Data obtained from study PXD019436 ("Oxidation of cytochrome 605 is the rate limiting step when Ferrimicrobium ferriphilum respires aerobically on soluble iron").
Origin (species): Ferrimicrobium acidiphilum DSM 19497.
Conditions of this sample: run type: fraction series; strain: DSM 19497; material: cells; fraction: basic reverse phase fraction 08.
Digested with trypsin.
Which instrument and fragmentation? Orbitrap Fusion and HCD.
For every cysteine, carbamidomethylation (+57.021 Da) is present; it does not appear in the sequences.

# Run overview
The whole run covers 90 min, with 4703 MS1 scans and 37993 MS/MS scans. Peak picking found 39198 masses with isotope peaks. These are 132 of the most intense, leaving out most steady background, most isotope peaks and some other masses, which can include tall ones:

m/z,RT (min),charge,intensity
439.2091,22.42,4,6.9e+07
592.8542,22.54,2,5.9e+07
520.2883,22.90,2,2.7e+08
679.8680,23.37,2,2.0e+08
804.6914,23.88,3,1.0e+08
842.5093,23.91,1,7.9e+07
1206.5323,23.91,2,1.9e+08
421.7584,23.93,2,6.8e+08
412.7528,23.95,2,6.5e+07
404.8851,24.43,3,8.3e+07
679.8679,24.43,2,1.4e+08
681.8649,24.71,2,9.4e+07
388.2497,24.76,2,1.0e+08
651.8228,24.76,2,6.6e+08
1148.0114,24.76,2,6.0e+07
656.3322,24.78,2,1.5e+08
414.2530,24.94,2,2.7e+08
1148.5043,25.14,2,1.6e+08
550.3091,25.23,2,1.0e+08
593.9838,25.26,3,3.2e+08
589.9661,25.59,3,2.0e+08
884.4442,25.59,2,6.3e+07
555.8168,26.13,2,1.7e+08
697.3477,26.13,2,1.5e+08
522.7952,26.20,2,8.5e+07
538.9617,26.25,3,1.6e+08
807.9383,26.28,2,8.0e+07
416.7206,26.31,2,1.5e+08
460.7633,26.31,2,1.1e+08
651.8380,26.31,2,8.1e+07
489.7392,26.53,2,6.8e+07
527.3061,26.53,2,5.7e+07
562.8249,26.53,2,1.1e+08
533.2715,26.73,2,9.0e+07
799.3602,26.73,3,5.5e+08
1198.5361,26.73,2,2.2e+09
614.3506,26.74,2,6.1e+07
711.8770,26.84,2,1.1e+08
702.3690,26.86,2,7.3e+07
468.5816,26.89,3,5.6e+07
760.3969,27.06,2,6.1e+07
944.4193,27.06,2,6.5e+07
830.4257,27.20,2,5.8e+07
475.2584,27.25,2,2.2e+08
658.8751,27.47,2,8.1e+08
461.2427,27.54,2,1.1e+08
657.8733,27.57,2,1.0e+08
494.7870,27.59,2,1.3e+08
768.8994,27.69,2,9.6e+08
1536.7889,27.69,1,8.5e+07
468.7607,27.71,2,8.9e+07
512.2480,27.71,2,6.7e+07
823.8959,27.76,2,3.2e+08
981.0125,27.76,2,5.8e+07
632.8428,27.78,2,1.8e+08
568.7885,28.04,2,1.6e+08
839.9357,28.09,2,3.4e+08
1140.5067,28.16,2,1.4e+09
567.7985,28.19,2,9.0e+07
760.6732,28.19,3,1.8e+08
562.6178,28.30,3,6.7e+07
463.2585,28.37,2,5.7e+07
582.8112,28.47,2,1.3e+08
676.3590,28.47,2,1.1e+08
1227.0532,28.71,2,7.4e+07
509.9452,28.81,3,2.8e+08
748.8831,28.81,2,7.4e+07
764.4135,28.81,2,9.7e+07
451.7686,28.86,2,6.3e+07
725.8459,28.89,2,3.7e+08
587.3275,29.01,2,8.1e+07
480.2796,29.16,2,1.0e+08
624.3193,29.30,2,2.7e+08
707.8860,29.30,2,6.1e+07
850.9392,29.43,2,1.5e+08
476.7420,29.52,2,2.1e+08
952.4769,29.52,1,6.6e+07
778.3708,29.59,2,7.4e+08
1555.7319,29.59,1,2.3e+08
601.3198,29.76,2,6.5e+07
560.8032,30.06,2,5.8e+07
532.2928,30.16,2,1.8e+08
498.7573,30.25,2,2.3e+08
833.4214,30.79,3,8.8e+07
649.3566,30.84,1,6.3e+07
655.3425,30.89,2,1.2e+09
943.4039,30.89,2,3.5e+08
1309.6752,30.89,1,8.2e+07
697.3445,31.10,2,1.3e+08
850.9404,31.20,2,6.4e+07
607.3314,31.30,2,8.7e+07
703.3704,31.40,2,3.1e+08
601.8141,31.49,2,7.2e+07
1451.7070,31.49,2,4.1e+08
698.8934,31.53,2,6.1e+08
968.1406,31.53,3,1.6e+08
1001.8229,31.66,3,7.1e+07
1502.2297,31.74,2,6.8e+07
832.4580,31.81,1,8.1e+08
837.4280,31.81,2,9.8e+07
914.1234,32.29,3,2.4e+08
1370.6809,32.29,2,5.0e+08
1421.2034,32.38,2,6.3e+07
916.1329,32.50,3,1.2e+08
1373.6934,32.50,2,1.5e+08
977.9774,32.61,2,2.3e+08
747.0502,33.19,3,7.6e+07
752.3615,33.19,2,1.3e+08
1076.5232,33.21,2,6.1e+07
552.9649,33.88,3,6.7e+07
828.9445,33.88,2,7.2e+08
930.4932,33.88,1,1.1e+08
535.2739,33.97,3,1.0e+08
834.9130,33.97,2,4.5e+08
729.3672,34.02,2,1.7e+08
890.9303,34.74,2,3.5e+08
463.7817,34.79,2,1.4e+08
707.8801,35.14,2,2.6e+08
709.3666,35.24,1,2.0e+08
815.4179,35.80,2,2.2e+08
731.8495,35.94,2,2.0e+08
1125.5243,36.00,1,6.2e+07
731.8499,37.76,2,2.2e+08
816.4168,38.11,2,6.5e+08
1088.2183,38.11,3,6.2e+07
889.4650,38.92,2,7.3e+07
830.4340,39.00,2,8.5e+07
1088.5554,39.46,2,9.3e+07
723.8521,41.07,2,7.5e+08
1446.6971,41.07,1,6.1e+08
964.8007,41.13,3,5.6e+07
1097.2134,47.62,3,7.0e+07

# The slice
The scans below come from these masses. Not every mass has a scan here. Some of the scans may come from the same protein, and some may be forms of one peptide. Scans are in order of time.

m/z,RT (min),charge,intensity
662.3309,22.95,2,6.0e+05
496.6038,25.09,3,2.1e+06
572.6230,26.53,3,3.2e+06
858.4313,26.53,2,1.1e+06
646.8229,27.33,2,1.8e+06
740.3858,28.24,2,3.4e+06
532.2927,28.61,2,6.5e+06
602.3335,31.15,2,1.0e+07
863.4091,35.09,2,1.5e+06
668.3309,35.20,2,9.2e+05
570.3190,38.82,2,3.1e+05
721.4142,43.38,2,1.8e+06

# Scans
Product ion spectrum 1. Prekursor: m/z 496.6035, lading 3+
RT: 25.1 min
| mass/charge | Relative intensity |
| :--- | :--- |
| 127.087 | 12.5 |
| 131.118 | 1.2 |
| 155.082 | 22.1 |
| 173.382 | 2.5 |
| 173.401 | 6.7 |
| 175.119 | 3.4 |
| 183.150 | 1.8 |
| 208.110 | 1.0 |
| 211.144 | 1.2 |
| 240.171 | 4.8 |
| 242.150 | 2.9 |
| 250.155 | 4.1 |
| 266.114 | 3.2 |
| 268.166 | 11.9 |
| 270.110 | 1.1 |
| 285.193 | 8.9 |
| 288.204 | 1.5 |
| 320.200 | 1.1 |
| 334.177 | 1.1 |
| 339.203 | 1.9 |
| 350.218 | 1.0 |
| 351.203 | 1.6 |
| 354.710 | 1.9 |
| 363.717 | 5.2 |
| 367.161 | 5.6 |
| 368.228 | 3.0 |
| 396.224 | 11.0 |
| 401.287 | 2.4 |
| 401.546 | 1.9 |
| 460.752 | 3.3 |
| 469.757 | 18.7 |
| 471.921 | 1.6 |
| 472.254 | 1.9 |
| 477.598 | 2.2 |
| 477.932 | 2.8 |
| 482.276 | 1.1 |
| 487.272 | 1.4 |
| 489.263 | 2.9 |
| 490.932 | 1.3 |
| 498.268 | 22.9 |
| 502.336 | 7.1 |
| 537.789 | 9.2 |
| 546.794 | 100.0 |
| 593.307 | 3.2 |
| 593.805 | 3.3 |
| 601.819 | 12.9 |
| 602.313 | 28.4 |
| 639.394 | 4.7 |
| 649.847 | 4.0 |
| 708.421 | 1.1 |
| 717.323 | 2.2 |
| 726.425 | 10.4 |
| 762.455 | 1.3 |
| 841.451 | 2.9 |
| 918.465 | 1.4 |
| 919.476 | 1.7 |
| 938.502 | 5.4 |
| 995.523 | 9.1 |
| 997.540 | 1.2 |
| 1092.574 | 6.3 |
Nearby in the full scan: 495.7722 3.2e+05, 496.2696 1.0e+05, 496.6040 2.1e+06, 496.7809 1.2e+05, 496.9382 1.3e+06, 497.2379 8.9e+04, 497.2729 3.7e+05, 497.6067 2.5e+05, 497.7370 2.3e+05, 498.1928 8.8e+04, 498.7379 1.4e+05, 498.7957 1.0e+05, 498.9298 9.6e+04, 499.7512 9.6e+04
Assignment: GPLQPGPDSHTLIR - 0.99
Fragment matches:
- a2, 127.087
- b2, 155.082
- y1, 175.119
- int. PL-CO, 183.150
- int. PL, 211.144
- a3, 240.171
- int. LQ, 242.150
- b3-H2O, 250.155
- b3, 268.166
- int. GPD, 270.110
- y2, 288.204
- y5++, 320.200
- int. PLQ, 339.203
- y6-H2O++, 354.710
- y6++, 363.717
- int. PGPD, 367.161
- a4, 368.228
- b4, 396.224
- y3, 401.287
- y8-H2O++, 460.752
- y8++, 469.757
- y13+++, 477.598
- y13+++ iso1, 477.932
- y9-H2O++, 489.263
- precursor-NH3+++, 490.932
- y9++, 498.268
- y4, 502.336
- y10-H2O++, 537.789
- y10++, 546.794
- y11-H2O++, 601.819
- y11-NH3++, 602.313
- y5, 639.394
- y6-H2O, 708.421
- y6, 726.425
- y7, 841.451
- y8, 938.502
- y9, 995.523
- y10, 1092.574

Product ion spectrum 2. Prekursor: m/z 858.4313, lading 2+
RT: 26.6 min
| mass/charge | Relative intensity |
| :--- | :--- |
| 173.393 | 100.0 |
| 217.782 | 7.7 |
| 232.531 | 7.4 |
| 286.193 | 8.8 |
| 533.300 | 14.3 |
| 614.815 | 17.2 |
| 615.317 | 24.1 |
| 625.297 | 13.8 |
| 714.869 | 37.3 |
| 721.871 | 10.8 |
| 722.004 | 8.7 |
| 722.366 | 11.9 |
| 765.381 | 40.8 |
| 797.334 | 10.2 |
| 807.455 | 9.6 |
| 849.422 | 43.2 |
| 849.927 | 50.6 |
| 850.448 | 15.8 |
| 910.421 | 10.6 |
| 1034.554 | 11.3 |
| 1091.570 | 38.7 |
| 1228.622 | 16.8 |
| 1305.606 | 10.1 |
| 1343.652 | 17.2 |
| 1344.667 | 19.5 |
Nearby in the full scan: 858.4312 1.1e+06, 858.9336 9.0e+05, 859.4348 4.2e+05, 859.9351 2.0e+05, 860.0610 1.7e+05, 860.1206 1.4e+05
Assignment: SVSVDHGDLSSVALSSR - 0.99
Fragment matches:
- y5, 533.300
- y12++, 614.815
- y12++ iso1, 615.317
- b6, 625.297
- y14++, 721.871
- y15++, 765.381
- b8, 797.334
- precursor-H2O++, 849.422
- precursor-NH3++, 849.927
- b9, 910.421
- y10, 1034.554
- y11, 1091.570
- y12, 1228.622
- y13, 1343.652
- y13 iso1, 1344.667

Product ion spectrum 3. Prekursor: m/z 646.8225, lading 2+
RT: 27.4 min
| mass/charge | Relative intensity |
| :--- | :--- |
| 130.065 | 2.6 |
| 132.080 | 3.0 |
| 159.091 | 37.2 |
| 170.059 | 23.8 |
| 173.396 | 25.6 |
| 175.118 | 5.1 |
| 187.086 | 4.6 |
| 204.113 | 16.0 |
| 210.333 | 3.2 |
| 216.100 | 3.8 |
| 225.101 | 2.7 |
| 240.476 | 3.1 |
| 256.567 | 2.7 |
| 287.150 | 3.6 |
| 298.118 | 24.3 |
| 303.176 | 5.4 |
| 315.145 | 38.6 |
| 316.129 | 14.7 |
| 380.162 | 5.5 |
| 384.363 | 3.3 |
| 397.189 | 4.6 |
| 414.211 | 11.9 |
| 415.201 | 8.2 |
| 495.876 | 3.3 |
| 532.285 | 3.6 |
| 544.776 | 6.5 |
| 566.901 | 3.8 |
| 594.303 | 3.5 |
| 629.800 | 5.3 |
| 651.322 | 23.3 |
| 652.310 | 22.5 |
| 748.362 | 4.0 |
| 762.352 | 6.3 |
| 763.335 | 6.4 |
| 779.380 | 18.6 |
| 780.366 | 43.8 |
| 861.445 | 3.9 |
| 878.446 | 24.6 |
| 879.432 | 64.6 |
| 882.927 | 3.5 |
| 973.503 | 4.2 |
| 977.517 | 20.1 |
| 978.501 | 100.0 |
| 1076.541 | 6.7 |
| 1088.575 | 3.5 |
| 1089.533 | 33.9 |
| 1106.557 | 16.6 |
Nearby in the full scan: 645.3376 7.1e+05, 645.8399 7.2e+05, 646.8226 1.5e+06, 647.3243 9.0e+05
Assignment: WQVVQ[Deamidated]GYQQR - 0.85; or WQVVQGYQ[Deamidated]QR - 0.10
These differ only in where the modification sits.
Fragment matches, taking the likeliest candidate:
- imm W, 159.091
- y1, 175.118
- a2, 287.150
- b2-NH3, 298.118
- y2, 303.176
- b2, 315.145
- b3-NH3, 397.189
- b3, 414.211
- y4, 594.303
- y5, 651.322
- y6-NH3, 763.335
- y6, 780.366
- y7, 879.432
- y8, 978.501
- y9-NH3, 1089.533
- y9, 1106.557

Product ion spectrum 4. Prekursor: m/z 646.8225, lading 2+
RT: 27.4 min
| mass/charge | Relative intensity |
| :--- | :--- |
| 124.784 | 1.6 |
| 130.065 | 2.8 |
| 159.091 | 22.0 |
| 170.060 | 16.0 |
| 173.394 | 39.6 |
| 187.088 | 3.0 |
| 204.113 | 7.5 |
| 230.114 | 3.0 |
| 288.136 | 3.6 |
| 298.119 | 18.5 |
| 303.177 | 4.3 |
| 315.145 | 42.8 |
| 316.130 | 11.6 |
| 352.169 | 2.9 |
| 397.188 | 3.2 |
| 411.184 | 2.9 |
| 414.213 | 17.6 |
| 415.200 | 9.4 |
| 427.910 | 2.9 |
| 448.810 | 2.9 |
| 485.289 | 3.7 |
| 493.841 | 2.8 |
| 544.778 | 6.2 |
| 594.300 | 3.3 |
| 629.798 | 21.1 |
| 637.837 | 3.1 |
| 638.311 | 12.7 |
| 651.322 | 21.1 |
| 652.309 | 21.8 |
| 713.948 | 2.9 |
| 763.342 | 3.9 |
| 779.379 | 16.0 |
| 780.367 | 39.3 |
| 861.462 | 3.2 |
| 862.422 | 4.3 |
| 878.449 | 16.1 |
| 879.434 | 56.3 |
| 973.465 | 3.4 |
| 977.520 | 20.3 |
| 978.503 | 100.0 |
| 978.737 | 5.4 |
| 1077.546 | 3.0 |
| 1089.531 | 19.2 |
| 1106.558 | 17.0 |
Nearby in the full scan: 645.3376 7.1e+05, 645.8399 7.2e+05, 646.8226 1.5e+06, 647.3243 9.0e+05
The same precursor as scan 3 and at about the same time. Recurring here: that scan's b3, y2, y4, y5, y6, y7, y8 and y9.
Assignment: WQVVQ[Deamidated]GYQQR - 0.90; or WQVVQGYQ[Deamidated]QR - 0.10
These differ only in where the modification sits.
Fragment matches, taking the likeliest candidate:
- imm W, 159.091
- b2-NH3, 298.119
- y2, 303.177
- b2, 315.145
- b3-NH3, 397.188
- b3, 414.213
- y4, 594.300
- precursor-NH3++, 638.311
- y5, 651.322
- y6-NH3, 763.342
- y6, 780.367
- y7, 879.434
- y8, 978.503
- y9-NH3, 1089.531
- y9, 1106.558

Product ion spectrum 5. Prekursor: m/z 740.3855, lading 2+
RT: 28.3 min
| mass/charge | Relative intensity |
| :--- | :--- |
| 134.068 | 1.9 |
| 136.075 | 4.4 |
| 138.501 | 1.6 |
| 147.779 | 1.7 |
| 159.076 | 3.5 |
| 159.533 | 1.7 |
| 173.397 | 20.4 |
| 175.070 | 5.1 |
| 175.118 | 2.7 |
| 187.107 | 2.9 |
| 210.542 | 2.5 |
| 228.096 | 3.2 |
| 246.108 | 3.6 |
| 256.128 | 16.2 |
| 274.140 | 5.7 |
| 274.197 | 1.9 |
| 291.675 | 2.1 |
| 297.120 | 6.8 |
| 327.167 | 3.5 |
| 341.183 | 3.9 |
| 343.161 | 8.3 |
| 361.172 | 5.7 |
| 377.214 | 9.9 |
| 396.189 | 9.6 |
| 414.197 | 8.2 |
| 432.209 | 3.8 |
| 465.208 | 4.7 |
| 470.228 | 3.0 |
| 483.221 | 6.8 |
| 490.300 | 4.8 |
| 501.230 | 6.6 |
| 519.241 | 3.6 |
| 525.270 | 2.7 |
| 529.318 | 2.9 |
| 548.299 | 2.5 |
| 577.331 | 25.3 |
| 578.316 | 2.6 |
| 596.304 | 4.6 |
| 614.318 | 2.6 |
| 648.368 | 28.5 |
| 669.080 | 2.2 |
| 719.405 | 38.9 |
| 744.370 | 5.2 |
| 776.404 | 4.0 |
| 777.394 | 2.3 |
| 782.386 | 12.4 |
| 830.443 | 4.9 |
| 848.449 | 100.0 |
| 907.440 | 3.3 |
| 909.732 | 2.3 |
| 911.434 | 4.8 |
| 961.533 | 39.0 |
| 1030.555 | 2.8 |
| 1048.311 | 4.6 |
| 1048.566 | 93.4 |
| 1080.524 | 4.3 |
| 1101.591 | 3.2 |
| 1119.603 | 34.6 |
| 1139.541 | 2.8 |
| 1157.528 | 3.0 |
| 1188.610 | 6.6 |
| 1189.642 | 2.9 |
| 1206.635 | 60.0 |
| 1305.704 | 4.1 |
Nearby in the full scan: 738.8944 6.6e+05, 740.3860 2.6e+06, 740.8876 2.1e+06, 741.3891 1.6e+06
Assignment: SSVSASIEAASITTR - 0.99
Fragment matches:
- int. SA, 159.076
- b2, 175.070
- y1, 175.118
- int. SV, 187.107
- int. SAS-H2O, 228.096
- int. SAS, 246.108
- b3-H2O, 256.128
- b3, 274.140
- b4-H2O, 343.161
- b4, 361.172
- y3, 377.214
- b5-H2O, 414.197
- b5, 432.209
- y4, 490.300
- b6-H2O, 501.230
- b6, 519.241
- y5, 577.331
- b7-H2O, 614.318
- y6, 648.368
- y7, 719.405
- y8-H2O, 830.443
- y8, 848.449
- y9, 961.533
- y10-H2O, 1030.555
- y10, 1048.566
- y11-H2O, 1101.591
- y11, 1119.603
- y12, 1206.635
- y13, 1305.704

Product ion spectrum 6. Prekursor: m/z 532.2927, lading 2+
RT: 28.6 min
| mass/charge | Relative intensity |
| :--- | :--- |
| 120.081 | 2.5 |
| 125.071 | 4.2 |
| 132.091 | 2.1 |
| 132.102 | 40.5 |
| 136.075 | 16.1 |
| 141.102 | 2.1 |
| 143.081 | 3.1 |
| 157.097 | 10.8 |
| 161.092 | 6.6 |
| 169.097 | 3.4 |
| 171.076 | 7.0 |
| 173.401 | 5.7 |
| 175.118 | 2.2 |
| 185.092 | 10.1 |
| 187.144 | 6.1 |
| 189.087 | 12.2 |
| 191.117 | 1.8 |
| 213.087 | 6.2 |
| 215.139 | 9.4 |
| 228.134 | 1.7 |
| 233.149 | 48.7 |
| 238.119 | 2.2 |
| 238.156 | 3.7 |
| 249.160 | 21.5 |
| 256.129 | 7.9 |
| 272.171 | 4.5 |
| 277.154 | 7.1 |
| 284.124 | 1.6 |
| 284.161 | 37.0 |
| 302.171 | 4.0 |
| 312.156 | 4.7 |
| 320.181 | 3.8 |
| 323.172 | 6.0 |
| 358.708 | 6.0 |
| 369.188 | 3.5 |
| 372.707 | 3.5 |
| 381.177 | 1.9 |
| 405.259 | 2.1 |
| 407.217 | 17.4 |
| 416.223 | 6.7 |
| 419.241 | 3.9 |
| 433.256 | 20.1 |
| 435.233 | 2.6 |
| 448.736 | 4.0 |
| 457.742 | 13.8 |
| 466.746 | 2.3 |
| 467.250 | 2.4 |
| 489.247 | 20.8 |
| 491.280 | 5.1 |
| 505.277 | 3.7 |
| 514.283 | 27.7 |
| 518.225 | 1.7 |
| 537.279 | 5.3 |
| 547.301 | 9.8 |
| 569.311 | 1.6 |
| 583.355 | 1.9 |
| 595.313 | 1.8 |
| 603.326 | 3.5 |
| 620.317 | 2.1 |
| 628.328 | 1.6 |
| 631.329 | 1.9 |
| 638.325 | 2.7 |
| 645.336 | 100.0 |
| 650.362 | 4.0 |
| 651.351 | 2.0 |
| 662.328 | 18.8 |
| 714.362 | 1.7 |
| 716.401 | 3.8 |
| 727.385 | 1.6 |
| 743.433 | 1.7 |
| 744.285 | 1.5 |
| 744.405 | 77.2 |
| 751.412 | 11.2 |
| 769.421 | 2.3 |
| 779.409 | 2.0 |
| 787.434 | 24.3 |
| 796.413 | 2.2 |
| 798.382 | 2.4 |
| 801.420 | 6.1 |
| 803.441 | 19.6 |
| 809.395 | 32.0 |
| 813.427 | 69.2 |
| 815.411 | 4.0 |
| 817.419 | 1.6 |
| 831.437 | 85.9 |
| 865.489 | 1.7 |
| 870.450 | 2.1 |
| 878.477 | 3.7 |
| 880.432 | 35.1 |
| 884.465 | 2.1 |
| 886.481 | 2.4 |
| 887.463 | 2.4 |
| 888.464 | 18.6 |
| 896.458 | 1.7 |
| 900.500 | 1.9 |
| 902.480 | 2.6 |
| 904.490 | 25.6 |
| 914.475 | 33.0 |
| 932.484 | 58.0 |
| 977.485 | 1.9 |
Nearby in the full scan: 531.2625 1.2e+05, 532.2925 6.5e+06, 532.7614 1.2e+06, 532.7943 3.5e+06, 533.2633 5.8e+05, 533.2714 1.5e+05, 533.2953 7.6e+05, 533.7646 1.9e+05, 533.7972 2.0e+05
Assignment: YIRPDVSTL - 0.99
Fragment matches:
- y1, 132.102
- imm Y, 136.075
- int. ST-CO, 161.092
- int. ST-H2O, 171.076
- int. PD-CO, 185.092
- int. ST, 189.087
- int. PD, 213.087
- y2-H2O, 215.139
- y2, 233.149
- a2, 249.160
- b2, 277.154
- y3-H2O, 302.171
- int. PDV, 312.156
- y3, 320.181
- b5++, 323.172
- int. RPD, 369.188
- b6++, 372.707
- a3, 405.259
- b7-H2O++, 407.217
- b7++, 416.223
- b3, 433.256
- b8-H2O++, 457.742
- b8++, 466.746
- b8++ iso1, 467.250
- y6, 631.329
- b5, 645.336
- b6-NH3, 727.385
- b6, 744.405
- y7-H2O, 769.421
- y7, 787.434
- a7, 803.441
- b7-H2O, 813.427
- b7, 831.437
- a8, 904.490
- b8-H2O, 914.475
- b8, 932.484

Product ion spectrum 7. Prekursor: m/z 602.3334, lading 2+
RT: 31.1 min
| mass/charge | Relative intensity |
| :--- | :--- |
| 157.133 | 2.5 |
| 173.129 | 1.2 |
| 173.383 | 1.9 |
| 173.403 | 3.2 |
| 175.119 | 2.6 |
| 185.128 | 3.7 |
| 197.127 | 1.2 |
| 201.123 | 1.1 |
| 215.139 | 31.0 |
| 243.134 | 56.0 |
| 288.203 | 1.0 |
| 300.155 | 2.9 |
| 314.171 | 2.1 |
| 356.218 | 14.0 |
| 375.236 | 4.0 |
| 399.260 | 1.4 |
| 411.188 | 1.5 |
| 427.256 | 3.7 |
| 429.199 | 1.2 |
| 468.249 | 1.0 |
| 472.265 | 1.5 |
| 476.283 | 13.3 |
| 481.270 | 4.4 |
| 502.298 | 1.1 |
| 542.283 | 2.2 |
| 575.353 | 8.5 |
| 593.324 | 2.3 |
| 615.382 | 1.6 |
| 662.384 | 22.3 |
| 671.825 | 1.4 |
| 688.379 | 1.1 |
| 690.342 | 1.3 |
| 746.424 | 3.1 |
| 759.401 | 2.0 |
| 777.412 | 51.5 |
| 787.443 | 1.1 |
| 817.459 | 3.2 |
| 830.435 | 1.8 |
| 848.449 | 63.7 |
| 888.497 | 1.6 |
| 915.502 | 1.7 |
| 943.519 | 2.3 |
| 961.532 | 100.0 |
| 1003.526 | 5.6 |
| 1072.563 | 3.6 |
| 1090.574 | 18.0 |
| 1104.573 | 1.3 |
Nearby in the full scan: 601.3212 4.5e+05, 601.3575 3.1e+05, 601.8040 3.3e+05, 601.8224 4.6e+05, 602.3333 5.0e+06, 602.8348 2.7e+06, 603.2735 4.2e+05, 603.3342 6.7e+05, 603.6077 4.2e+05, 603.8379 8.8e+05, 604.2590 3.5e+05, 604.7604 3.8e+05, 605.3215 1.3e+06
Assignment: IELADSVTSLR - 0.99
Fragment matches:
- int. LA-CO, 157.133
- int. VT-CO, 173.129
- y1, 175.119
- int. LA, 185.128
- int. VT, 201.123
- a2, 215.139
- b2, 243.134
- y2, 288.203
- int. LAD, 300.155
- int. ELA, 314.171
- b3, 356.218
- y3, 375.236
- a4, 399.260
- b4, 427.256
- int. ELAD, 429.199
- y9-H2O++, 472.265
- y4, 476.283
- y9++, 481.270
- b5, 542.283
- y5, 575.353
- precursor-H2O++, 593.324
- y6, 662.384
- y7-H2O, 759.401
- y7, 777.412
- y8-H2O, 830.435
- y8, 848.449
- y9-H2O, 943.519
- y9, 961.532
- y10-H2O, 1072.563
- y10, 1090.574

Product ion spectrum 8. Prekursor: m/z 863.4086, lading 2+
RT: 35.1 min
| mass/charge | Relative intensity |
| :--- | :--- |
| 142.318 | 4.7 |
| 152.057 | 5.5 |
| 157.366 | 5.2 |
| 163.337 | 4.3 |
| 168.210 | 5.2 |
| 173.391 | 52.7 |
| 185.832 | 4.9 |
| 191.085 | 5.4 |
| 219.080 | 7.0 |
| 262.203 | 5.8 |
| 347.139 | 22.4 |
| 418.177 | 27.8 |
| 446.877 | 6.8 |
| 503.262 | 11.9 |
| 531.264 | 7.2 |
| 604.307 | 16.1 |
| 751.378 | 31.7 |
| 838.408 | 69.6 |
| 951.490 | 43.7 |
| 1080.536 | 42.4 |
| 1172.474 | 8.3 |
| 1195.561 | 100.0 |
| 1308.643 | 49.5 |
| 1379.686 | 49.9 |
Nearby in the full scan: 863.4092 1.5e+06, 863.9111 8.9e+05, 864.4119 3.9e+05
Assignment: SMQALDELSFTQEAR - 0.99
Fragment matches:
- a2, 191.085
- b2, 219.080
- b3, 347.139
- b4, 418.177
- y4, 503.262
- b5, 531.264
- y5, 604.307
- y6, 751.378
- y7, 838.408
- y8, 951.490
- y9, 1080.536
- y10, 1195.561
- y11, 1308.643
- y12, 1379.686

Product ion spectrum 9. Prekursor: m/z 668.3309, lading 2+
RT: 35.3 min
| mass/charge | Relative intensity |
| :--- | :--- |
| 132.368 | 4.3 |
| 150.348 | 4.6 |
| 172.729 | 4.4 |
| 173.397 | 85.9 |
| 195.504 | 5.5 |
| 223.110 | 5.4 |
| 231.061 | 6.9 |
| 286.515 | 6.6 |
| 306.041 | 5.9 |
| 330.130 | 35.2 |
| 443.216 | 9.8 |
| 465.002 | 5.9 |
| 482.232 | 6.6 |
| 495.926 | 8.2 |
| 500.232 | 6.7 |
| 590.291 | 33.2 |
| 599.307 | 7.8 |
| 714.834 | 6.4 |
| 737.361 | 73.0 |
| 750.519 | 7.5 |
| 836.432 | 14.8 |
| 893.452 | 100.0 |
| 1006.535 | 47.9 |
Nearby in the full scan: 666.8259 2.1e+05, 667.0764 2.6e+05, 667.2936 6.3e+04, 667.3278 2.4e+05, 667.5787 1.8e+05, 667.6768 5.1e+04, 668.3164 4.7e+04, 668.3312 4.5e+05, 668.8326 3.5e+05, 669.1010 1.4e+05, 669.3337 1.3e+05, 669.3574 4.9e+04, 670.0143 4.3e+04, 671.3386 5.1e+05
Assignment: DDVLGVFGQTER - 0.99
Fragment matches:
- b2, 231.061
- b3, 330.130
- b4, 443.216
- b5, 500.232
- y5, 590.291
- b6, 599.307
- y6, 737.361
- y7, 836.432
- y8, 893.452
- y9, 1006.535

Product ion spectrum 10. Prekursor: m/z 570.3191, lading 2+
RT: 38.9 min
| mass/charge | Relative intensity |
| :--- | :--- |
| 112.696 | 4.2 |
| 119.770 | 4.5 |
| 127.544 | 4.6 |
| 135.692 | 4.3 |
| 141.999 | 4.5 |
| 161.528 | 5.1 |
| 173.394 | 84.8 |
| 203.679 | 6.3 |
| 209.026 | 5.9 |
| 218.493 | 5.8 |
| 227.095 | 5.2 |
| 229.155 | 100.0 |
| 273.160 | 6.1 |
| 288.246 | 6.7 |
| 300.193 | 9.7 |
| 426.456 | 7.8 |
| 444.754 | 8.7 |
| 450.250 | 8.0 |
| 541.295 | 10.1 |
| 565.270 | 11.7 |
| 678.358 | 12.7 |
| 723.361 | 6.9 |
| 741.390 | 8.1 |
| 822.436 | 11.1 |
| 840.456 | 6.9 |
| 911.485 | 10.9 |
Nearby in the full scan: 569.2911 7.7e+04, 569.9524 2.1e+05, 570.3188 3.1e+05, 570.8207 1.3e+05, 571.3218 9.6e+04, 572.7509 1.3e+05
Assignment: ESLGGSPIVAPL - 0.70
Fragment matches:
- y2, 229.155
- y3, 300.193
- b8-H2O, 723.361
- b8, 741.390
- b9-H2O, 822.436
- b9, 840.456
- b10, 911.485

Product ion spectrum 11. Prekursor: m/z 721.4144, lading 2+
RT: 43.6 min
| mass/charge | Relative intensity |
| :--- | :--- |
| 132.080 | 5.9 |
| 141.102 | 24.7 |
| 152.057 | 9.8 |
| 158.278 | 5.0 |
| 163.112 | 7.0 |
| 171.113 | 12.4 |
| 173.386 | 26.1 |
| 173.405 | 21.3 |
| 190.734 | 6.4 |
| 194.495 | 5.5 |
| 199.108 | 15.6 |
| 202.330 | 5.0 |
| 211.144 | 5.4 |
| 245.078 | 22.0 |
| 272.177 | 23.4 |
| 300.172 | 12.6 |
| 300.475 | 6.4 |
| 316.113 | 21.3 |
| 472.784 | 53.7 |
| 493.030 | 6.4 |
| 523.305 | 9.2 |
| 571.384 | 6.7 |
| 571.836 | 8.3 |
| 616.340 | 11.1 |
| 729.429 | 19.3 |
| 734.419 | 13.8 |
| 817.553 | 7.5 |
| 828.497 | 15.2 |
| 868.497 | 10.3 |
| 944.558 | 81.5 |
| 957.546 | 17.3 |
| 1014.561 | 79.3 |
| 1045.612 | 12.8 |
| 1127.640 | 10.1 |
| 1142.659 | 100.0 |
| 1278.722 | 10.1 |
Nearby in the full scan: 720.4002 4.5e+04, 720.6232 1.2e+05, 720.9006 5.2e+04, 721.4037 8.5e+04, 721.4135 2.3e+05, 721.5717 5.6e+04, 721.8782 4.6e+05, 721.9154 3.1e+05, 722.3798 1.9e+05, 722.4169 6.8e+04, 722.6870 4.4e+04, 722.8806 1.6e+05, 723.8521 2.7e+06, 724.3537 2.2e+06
Assignment: unknown

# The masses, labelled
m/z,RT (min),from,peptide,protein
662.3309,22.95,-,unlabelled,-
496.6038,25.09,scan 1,GPLQPGPDSHTLIR,otsA
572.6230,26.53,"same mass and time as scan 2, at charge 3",SVSVDHGDLSSVALSSR,disA
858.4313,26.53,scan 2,SVSVDHGDLSSVALSSR,disA
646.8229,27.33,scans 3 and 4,WQVVQ[Deamidated]GYQQR (site uncertain),dop
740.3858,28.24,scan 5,SSVSASIEAASITTR,yceI
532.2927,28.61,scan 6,YIRPDVSTL,clpP
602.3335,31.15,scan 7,IELADSVTSLR,dop
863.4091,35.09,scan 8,SMQALDELSFTQEAR,"(2E,6E)-farnesyl diphosphate synthase (A0A0D8FXC4)"
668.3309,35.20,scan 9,DDVLGVFGQTER,"(2E,6E)-farnesyl diphosphate synthase (A0A0D8FXC4)"
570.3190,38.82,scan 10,ESLGGSPIVAPL (uncertain),"disA, if the peptide is right"
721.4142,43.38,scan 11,unlabelled,-

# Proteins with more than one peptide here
- Scans 3, 4 and 7: 2 peptides of Depupylase (dop, A0A0D8FXJ8). These scans cover residues 276-286 and 368-377 of its 497 residues.
- Scans 8 and 9: 2 peptides of (2E,6E)-farnesyl diphosphate synthase (FEAC_05400, A0A0D8FXC4). These scans cover residues 250-261 and 335-349 of its 364 residues.